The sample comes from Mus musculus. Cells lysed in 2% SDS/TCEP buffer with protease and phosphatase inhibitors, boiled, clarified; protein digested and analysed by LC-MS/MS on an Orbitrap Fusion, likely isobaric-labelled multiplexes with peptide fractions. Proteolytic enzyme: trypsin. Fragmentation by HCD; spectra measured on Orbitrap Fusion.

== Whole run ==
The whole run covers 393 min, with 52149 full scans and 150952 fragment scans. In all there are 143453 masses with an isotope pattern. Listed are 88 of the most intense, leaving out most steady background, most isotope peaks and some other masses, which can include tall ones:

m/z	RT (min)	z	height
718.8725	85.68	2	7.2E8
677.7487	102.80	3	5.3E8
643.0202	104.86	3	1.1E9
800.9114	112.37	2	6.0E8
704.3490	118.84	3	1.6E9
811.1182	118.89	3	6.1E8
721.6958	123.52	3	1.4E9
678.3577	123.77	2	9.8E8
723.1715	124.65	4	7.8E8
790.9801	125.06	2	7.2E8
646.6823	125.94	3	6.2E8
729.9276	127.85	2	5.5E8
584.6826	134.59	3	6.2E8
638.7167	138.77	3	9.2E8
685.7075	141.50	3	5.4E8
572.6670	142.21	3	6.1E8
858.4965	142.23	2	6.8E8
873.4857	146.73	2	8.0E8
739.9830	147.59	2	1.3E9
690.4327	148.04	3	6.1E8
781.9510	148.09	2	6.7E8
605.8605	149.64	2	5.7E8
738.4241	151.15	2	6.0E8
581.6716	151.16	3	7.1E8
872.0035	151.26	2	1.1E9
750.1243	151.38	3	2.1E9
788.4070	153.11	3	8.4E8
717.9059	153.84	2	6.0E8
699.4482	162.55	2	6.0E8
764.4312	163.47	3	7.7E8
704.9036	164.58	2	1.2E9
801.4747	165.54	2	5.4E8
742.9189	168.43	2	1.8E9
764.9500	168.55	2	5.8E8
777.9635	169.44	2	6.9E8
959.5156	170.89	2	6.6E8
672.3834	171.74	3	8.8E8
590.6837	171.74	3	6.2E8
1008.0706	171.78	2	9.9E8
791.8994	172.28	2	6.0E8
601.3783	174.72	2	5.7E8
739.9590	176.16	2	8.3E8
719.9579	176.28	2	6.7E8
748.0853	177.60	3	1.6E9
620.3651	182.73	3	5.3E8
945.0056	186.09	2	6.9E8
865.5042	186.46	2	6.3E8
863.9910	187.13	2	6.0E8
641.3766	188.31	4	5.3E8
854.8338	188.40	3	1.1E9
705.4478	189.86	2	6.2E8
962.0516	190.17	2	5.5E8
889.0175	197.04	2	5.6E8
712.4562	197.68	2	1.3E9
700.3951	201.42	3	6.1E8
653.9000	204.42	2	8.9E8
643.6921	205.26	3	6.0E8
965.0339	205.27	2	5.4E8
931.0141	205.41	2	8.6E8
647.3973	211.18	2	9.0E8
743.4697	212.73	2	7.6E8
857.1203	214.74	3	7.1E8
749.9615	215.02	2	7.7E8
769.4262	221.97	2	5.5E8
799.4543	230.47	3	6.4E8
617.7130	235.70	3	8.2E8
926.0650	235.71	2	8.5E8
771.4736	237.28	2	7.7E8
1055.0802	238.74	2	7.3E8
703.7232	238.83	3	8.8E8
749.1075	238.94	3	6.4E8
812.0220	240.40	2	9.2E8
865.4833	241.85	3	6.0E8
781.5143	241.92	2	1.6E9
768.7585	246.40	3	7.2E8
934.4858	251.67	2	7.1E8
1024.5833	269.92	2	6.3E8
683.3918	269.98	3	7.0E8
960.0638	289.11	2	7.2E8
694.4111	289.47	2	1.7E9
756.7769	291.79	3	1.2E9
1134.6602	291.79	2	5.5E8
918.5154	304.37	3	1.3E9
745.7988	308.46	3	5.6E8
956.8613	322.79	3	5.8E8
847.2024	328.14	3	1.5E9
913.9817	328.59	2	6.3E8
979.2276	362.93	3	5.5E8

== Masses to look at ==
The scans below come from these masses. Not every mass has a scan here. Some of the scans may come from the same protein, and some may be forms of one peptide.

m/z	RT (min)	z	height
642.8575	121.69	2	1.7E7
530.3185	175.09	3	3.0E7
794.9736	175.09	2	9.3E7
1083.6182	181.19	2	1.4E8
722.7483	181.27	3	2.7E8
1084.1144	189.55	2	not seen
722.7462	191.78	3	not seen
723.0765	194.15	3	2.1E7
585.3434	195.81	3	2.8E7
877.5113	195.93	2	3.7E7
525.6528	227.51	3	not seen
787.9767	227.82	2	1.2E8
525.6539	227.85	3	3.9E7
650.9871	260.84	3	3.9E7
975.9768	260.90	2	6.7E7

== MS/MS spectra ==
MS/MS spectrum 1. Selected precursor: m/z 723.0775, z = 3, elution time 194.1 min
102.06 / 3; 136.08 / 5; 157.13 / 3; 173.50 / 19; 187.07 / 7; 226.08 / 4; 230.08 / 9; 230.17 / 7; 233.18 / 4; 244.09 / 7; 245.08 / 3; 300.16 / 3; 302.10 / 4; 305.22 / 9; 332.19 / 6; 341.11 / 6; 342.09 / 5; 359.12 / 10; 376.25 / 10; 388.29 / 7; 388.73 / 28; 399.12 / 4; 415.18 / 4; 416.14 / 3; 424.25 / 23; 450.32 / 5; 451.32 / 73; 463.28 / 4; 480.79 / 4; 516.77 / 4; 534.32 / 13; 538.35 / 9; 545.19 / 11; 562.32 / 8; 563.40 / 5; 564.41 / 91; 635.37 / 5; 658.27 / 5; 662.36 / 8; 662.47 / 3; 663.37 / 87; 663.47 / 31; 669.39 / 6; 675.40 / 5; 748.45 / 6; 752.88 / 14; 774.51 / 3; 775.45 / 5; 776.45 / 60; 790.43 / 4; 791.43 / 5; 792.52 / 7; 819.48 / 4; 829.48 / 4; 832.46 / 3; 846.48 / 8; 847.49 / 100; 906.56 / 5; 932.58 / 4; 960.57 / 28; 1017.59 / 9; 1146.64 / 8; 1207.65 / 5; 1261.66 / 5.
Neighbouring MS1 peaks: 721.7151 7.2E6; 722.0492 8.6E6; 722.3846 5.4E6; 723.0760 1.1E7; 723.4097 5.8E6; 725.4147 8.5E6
Fragment matches: 451.32 [y1], 564.41 [y2], 663.47 [y3], 792.52 [y4], 906.56 [y5], 1207.65 [y8], 376.25 [b1], 463.28 [b2], 534.32 [b3], 663.37 [b4], 776.45 [b5], 847.49 [b6], 960.57 [b7], 1017.59 [b8], 1146.64 [b9], 1261.66 [b10], 774.51 [y4-H2O], 829.48 [b6-H2O], 635.37 [a4], 748.45 [a5], 932.58 [a7], 187.07 [int. GE], 226.08 [int. NE-H2O], 230.08 [int. N[+0.9840]N], 244.09 [int. NE], 245.08 [int. EN[+0.9840]], 300.16 [int. LGE], 302.10 [int. GEN[+0.9840]], 341.11 [int. EN[+0.9840]N-H2O], 359.12 [int. EN[+0.9840]N], 415.18 [int. LGEN[+0.9840]], 416.14 [int. GEN[+0.9840]N], 102.06 [imm. E], 305.22 [whole tag]
Possible identities:
1) [+304.2071]-ASAELALGEN[+0.9840]NEVLK[+304.2071] - 98%
From: Aspartate aminotransferase, mitochondrial (Got2, P05202)

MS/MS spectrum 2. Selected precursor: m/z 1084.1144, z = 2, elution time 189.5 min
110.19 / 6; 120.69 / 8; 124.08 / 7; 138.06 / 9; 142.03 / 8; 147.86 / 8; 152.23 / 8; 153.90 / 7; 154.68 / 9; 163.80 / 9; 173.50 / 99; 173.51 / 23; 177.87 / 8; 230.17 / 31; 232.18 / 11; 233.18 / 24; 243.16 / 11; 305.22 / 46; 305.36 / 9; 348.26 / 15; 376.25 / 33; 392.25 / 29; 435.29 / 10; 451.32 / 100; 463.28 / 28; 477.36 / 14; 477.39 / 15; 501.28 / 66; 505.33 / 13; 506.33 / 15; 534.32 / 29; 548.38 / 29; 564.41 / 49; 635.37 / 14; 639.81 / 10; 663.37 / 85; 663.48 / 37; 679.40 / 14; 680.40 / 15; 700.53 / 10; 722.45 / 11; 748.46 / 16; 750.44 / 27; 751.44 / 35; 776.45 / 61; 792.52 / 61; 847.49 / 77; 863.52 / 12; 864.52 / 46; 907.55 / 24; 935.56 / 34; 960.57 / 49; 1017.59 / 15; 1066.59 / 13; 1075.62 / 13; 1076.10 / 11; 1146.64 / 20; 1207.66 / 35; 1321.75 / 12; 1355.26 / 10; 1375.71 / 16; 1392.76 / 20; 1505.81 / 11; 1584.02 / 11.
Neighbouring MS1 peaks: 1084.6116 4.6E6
The same neutral mass as scan 1, in a different charge state, but 5 min earlier. A modification may sit on another residue here, which would move the fragments between the two sites. Shared peaks include scan 1's b7, b8, b9, y1, y2, y3, y4 and y8.
Fragment matches: 451.32 [y1], 564.41 [y2], 663.48 [y3], 792.52 [y4], 907.55 [y5], 1207.66 [y8], 376.25 [b1], 463.28 [b2], 534.32 [b3], 663.37 [b4], 776.45 [b5], 847.49 [b6], 960.57 [b7], 1017.59 [b8], 1146.64 [b9], 1375.71 [b11], 348.26 [a1], 435.29 [a2], 506.33 [a3], 635.37 [a4], 748.46 [a5], 305.22 [whole tag]
Possible identities:
1) [+304.2071]-ASAELALGENN[+0.9840]EVLK[+304.2071] - 99%
From: Aspartate aminotransferase, mitochondrial (Got2, P05202)

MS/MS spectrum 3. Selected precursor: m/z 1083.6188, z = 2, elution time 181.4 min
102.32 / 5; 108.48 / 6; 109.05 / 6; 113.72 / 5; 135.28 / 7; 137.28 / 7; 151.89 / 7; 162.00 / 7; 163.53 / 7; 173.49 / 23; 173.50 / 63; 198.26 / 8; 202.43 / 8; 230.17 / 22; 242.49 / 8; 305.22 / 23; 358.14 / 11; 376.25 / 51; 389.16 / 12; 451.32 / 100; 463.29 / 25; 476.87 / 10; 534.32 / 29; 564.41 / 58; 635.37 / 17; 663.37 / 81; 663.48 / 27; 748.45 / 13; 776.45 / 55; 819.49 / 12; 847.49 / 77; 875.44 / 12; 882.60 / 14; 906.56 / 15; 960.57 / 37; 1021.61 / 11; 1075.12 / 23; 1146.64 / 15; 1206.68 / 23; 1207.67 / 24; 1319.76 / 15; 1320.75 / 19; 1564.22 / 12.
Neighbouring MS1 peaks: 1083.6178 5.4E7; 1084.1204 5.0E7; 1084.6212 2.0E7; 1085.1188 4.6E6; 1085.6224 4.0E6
Against scan 1, the neutral mass is about 0.99 Da lighter. The peaks in common include scan 1's b5, b6, b7, b9, y1, y2, y3 and y5. Moved by the same mass: scan 1's y8 to 1206.68.
Fragment matches: 451.32 [y1], 564.41 [y2], 663.48 [y3], 906.56 [y5], 1206.68 [y8], 1319.76 [y9], 376.25 [b1], 463.29 [b2], 534.32 [b3], 663.37 [b4], 776.45 [b5], 847.49 [b6], 960.57 [b7], 1146.64 [b9], 635.37 [a4], 819.49 [a6], 358.14 [int. ENN], 305.22 [whole tag], 1320.75 [y9 isotope]
Possible identities:
1) [+304.2071]-ASAELALGENNEVLK[+304.2071] - 99%
From: Aspartate aminotransferase, mitochondrial (Got2, P05202)

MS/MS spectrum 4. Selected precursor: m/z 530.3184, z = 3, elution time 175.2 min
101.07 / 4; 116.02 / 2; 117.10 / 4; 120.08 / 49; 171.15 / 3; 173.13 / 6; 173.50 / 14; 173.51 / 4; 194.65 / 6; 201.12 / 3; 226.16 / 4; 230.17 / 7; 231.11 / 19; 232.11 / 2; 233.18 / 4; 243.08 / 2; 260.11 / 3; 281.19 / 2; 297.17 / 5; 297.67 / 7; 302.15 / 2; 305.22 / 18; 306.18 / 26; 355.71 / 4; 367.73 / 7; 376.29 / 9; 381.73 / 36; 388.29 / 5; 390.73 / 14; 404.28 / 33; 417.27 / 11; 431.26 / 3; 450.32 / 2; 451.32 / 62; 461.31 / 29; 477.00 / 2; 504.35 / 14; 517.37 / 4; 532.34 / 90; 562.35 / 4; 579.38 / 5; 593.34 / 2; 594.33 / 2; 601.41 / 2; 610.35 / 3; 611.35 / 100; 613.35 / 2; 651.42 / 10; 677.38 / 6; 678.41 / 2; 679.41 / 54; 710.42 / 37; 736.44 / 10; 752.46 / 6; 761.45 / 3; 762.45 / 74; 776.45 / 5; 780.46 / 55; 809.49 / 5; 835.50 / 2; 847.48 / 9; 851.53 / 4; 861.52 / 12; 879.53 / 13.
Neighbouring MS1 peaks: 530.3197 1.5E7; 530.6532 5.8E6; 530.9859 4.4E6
Fragment matches: 451.32 [y1], 226.16 [y1^2], 611.35 [y2], 306.18 [y2^2], 710.42 [y3], 355.71 [y3^2], 809.49 [y4], 593.34 [y8^2], 404.28 [b1], 461.31 [b2], 532.34 [b3], 679.41 [b4], 780.46 [b5], 879.53 [b6], 594.33 [y2-NH3], 297.67 [y2-NH3^2], 762.45 [b5-H2O], 861.52 [b6-H2O], 376.29 [a1], 504.35 [a3], 651.42 [a4], 752.46 [a5], 851.53 [a6], 173.13 [int. TV-CO], 201.12 [int. TV], 232.11 [int. VC[+57.0215]-CO], 260.11 [int. VC[+57.0215]], 120.08 [imm. F], 305.22 [whole tag]
Possible identities:
1) [+304.2071]-VGAFTVVC[+57.0215]K[+304.2071] - 99%
From: Aspartate aminotransferase, mitochondrial (Got2, P05202)

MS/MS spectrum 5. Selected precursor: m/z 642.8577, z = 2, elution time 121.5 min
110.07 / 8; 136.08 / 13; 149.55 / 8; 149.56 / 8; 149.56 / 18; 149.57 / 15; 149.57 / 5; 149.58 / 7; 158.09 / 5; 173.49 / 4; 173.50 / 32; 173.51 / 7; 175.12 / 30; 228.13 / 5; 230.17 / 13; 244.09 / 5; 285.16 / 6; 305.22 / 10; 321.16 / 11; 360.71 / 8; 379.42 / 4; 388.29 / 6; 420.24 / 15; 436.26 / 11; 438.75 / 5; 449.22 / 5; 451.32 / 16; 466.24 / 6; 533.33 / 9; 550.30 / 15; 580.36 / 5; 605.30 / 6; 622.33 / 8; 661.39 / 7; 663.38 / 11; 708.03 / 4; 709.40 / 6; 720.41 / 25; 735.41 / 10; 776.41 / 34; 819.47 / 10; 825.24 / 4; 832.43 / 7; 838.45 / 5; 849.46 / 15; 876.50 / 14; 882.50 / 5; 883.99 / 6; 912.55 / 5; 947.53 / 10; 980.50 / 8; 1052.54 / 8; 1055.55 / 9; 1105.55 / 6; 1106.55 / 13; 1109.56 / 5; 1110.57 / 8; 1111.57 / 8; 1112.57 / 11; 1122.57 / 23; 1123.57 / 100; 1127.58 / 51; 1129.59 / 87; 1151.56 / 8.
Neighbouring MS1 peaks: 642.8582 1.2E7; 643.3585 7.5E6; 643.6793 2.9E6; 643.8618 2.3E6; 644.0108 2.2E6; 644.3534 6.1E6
Fragment matches: 175.12 [y1], 466.24 [y4], 622.33 [y6], 735.41 [y7], 849.46 [y8], 436.26 [b1], 550.30 [b2], 663.38 [b3], 720.41 [b4], 819.47 [b5], 876.50 [b6], 947.53 [b7], 158.09 [y1-NH3], 321.16 [y2-NH3], 449.22 [y4-NH3], 832.43 [y8-NH3], 228.13 [int. VGA], 285.16 [int. NLG], 136.08 [imm. Y], 305.22 [whole tag]
Possible identities:
1) [+304.2071]-MNLGVGAYR - 99%
From: Aspartate aminotransferase, mitochondrial (Got2, P05202)

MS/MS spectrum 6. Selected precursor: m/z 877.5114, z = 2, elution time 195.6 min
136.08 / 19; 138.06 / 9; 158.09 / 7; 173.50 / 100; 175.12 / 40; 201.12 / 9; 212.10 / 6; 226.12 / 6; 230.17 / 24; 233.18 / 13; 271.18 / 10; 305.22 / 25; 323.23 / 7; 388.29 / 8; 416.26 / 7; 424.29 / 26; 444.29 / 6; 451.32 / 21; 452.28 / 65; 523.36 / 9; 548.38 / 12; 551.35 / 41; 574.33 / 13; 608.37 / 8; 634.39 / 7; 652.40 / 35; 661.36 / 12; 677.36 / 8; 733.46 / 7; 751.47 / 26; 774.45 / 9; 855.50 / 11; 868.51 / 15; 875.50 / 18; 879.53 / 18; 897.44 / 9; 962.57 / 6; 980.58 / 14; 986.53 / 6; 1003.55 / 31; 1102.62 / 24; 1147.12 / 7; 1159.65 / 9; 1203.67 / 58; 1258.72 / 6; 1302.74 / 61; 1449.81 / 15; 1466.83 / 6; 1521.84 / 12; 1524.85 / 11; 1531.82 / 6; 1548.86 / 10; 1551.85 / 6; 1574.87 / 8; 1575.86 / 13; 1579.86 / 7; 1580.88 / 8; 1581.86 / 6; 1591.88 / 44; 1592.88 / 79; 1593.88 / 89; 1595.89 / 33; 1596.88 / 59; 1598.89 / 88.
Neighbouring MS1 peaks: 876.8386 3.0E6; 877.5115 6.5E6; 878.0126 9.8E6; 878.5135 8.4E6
Fragment matches: 175.12 [y1], 416.26 [y4], 574.33 [y6], 661.36 [y7], 774.45 [y8], 875.50 [y9], 1003.55 [y10], 1102.62 [y11], 1203.67 [y12], 1302.74 [y13], 452.28 [b1], 551.35 [b2], 652.40 [b3], 751.47 [b4], 879.53 [b5], 980.58 [b6], 1466.83 [b12], 158.09 [y1-NH3], 271.18 [y2-NH3], 986.53 [y10-NH3], 634.39 [b3-H2O], 733.46 [b4-H2O], 962.57 [b6-H2O], 424.29 [a1], 523.36 [a2], 868.51 [prec-H2O^2], 201.12 [int. VT], 305.22 [whole tag]
Possible identities:
1) [+304.2071]-FVTVQTISGTGALR - 99%
From: Aspartate aminotransferase, mitochondrial (Got2, P05202)

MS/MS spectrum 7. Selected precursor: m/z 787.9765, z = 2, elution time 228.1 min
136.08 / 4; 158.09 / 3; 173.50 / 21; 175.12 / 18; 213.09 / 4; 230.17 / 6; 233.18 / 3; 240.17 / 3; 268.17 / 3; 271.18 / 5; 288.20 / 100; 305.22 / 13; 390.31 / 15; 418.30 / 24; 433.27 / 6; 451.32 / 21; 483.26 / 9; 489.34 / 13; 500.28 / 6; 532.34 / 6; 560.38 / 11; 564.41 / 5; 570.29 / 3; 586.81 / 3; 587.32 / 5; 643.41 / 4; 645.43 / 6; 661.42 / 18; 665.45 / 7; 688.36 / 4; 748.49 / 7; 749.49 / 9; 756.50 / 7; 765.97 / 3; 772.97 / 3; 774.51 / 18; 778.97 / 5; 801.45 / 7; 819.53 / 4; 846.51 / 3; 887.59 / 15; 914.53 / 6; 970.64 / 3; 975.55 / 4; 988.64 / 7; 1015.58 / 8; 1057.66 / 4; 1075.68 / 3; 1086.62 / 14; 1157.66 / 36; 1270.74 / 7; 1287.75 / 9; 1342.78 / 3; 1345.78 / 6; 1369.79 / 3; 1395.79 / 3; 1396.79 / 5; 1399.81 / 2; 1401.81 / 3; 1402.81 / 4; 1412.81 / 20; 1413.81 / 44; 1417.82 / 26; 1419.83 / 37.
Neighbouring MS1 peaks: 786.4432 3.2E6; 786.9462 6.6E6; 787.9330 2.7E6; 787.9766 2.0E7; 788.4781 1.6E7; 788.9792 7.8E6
Fragment matches: 175.12 [y1], 288.20 [y2], 500.28 [y4], 587.32 [y5], 688.36 [y6], 801.45 [y7], 914.53 [y8], 1015.58 [y9], 1086.62 [y10], 1157.66 [y11], 418.30 [b1], 489.34 [b2], 560.38 [b3], 661.42 [b4], 774.51 [b5], 887.59 [b6], 988.64 [b7], 1075.68 [b8], 1287.75 [b10], 158.09 [y1-NH3], 271.18 [y2-NH3], 483.26 [y4-NH3], 570.29 [y5-NH3], 643.41 [b4-H2O], 756.50 [b5-H2O], 970.64 [b7-H2O], 1057.66 [b8-H2O], 390.31 [a1], 778.97 [prec-H2O^2], 213.09 [int. PD], 305.22 [whole tag]
Possible identities:
1) [+304.2071]-IAATILTSPDLR - 99%
From: Aspartate aminotransferase, mitochondrial (Got2, P05202)

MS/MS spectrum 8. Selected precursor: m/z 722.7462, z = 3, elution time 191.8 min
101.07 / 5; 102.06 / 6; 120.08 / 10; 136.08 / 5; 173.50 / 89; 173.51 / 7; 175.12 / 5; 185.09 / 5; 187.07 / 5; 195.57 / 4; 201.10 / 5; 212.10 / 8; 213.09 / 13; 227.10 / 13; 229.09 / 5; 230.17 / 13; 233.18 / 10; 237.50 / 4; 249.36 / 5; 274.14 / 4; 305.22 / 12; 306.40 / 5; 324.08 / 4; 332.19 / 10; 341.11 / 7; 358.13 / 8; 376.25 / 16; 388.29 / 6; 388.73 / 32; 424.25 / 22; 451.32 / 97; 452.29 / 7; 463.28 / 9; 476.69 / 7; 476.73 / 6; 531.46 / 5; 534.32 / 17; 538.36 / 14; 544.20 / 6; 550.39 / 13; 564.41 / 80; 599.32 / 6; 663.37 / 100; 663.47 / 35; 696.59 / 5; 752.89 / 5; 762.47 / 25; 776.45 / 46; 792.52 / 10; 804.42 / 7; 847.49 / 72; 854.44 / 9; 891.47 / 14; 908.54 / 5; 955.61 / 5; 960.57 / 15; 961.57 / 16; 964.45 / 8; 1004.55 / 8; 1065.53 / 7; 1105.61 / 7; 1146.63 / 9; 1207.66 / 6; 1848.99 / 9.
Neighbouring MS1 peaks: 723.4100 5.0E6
Same neutral mass as scan 3, in a different charge state, but 10 min later. Shared peaks include that scan's b4, b5, b6, b7, b9, y1, y2 and y3.
Fragment matches: 451.32 [y1], 564.41 [y2], 663.47 [y3], 792.52 [y4], 376.25 [b1], 463.28 [b2], 534.32 [b3], 663.37 [b4], 776.45 [b5], 847.49 [b6], 960.57 [b7], 1146.63 [b9], 187.07 [int. GE], 201.10 [int. NN-CO], 229.09 [int. NN], 358.13 [int. ENN], 102.06 [imm. E], 305.22 [whole tag], 961.57 [b7 isotope]
Possible identities:
1) [+304.2071]-ASAELALGENNEVLK[+304.2071] - 99%
From: Aspartate aminotransferase, mitochondrial (Got2, P05202)

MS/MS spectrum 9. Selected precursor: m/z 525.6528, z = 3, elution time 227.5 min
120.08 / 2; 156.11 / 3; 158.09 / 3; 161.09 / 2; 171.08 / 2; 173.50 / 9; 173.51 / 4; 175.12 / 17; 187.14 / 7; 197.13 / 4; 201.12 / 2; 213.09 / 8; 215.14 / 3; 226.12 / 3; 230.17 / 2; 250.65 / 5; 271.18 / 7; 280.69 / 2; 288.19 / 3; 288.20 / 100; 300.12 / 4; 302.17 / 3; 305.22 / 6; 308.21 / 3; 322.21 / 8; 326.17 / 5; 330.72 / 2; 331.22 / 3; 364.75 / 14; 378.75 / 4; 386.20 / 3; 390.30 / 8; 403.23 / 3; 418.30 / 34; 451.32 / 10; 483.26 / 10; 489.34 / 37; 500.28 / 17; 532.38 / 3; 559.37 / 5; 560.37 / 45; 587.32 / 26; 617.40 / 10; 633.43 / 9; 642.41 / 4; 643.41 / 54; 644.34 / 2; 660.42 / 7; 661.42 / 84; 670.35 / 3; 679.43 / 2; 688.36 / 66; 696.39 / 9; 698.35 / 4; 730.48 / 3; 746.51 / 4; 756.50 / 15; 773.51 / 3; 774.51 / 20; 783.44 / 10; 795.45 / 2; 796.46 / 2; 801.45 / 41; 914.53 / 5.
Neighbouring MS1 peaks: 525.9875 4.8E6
Same neutral mass as scan 7, in a different charge state. Shared peaks include that scan's b5, y1, y2, y4, y5, y6, y7 and y8.
Fragment matches: 175.12 [y1], 288.20 [y2], 403.23 [y3], 500.28 [y4], 250.65 [y4^2], 587.32 [y5], 688.36 [y6], 801.45 [y7], 914.53 [y8], 418.30 [b1], 489.34 [b2], 560.37 [b3], 661.42 [b4], 774.51 [b5], 158.09 [y1-NH3], 271.18 [y2-NH3], 386.20 [y3-NH3], 483.26 [y4-NH3], 670.35 [y6-H2O], 783.44 [y7-H2O], 643.41 [b4-H2O], 756.50 [b5-H2O], 390.30 [a1], 532.38 [a3], 633.43 [a4], 746.51 [a5], 187.14 [int. TI-CO], 197.13 [int. TI-H2O], 213.09 [int. PD], 215.14 [int. TI], 300.12 [int. SPD], 302.17 [int. LTS], 326.17 [int. PDL], 305.22 [whole tag]
Possible identities:
1) [+304.2071]-IAATILTSPDLR - 99%
From: Aspartate aminotransferase, mitochondrial (Got2, P05202)

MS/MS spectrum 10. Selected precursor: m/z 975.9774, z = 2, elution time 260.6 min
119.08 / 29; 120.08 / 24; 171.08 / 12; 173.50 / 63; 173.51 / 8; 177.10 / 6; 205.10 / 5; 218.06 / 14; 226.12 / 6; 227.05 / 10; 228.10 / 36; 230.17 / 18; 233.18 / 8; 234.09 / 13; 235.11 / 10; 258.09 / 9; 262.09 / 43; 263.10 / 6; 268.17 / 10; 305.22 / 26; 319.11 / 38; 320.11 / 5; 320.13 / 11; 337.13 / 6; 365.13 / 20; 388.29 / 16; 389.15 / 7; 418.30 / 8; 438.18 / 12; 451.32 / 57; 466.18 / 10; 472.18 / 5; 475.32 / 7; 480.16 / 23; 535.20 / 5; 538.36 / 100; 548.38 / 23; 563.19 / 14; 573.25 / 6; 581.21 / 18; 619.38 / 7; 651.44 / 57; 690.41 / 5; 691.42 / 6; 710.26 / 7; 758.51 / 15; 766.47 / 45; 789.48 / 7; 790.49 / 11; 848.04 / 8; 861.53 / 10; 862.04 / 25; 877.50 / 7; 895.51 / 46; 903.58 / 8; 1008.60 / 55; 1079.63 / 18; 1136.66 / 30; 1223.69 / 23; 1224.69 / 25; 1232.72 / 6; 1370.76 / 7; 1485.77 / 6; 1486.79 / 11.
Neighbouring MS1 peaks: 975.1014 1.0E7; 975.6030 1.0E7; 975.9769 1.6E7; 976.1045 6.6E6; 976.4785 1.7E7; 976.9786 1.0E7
Fragment matches: 451.32 [y1], 538.36 [y2], 651.44 [y3], 766.47 [y4], 895.51 [y5], 1008.60 [y6], 1079.63 [y7], 1136.66 [y8], 1223.69 [y9], 1370.76 [y10], 262.09 [b2], 319.11 [b3], 466.18 [b4], 581.21 [b5], 877.50 [y5-H2O], 563.19 [b5-H2O], 710.26 [b6-H2O], 234.09 [a2], 438.18 [a4], 177.10 [int. GF-CO], 205.10 [int. GF], 218.06 [int. C[+57.0215]G], 235.11 [int. FS], 263.10 [int. FD], 320.13 [int. GFD], 365.13 [int. C[+57.0215]GF], 480.16 [int. C[+57.0215]GFD], 120.08 [imm. F], 305.22 [whole tag], 1224.69 [y9 isotope]
Possible identities:
1) TC[+57.0215]GFDFSGALEDISK[+304.2071] - 99%
From: Aspartate aminotransferase, mitochondrial (Got2, P05202)

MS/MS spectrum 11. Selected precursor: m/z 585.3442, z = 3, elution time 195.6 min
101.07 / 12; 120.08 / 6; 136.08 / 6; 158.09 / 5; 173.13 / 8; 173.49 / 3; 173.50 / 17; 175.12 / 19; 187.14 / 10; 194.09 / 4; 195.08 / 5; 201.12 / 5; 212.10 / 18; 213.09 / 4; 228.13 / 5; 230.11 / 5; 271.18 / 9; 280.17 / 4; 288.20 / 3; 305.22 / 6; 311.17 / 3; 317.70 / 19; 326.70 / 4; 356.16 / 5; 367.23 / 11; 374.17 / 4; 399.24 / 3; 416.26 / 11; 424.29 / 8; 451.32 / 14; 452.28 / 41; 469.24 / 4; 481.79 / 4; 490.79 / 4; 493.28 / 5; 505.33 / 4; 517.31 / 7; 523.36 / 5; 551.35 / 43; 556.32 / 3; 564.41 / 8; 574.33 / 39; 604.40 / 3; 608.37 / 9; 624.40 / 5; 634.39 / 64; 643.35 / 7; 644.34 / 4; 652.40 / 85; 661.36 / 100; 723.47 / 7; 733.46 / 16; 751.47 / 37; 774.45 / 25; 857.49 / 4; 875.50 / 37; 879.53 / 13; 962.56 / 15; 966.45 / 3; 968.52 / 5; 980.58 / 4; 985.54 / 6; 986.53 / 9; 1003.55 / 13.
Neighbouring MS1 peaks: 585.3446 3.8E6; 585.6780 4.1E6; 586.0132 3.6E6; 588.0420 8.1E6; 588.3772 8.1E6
The same neutral mass as scan 6, at another charge and at about the same time. Recurring here: that scan's b6, y1, y4, y6, y7, y8, y9 and y10.
Fragment matches: 175.12 [y1], 288.20 [y2], 416.26 [y4], 517.31 [y5], 574.33 [y6], 661.36 [y7], 774.45 [y8], 875.50 [y9], 1003.55 [y10], 452.28 [b1], 551.35 [b2], 652.40 [b3], 751.47 [b4], 879.53 [b5], 980.58 [b6], 158.09 [y1-NH3], 271.18 [y2-NH3], 399.24 [y4-NH3], 556.32 [y6-H2O], 643.35 [y7-H2O], 644.34 [y7-NH3], 857.49 [y9-H2O], 985.54 [y10-H2O], 986.53 [y10-NH3], 493.28 [y10-H2O^2], 634.39 [b3-H2O], 733.46 [b4-H2O], 962.56 [b6-H2O], 424.29 [a1], 523.36 [a2], 624.40 [a3], 723.47 [a4], 173.13 [int. VT-CO], 201.12 [int. VT], 212.10 [int. QT-H2O], 228.13 [int. VQ], 230.11 [int. QT], 101.07 [imm. Q], 120.08 [imm. F], 305.22 [whole tag]
Possible identities:
1) [+304.2071]-FVTVQTISGTGALR - 99%
From: Aspartate aminotransferase, mitochondrial (Got2, P05202)

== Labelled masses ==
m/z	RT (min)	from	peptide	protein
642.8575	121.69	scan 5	[+304.2071]-MNLGVGAYR	Got2
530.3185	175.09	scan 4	[+304.2071]-VGAFTVVC[+57.0215]K[+304.2071]	Got2
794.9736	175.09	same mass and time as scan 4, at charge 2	[+304.2071]-VGAFTVVC[+57.0215]K[+304.2071]	Got2
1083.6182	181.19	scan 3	[+304.2071]-ASAELALGENNEVLK[+304.2071]	Got2
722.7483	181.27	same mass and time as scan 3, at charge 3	[+304.2071]-ASAELALGENNEVLK[+304.2071]	Got2
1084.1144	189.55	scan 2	[+304.2071]-ASAELALGENN[+0.9840]EVLK[+304.2071]	Got2
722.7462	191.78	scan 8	[+304.2071]-ASAELALGENNEVLK[+304.2071]	Got2
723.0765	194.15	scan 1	[+304.2071]-ASAELALGEN[+0.9840]NEVLK[+304.2071]	Got2
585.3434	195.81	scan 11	[+304.2071]-FVTVQTISGTGALR	Got2
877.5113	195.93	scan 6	[+304.2071]-FVTVQTISGTGALR	Got2
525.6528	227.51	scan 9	[+304.2071]-IAATILTSPDLR	Got2
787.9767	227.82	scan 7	[+304.2071]-IAATILTSPDLR	Got2
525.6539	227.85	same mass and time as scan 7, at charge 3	[+304.2071]-IAATILTSPDLR	Got2
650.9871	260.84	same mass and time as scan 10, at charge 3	TC[+57.0215]GFDFSGALEDISK[+304.2071]	Got2
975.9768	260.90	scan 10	TC[+57.0215]GFDFSGALEDISK[+304.2071]	Got2

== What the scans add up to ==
- Scans 1, 2, 3, 4, 5, 6, 7, 8, 9, 10 and 11: 6 peptides of Aspartate aminotransferase, mitochondrial (Got2, P05202). These scans cover residues 60-68, 108-122, 126-139, 186-200, 288-296 and 326-337 of its 430 residues.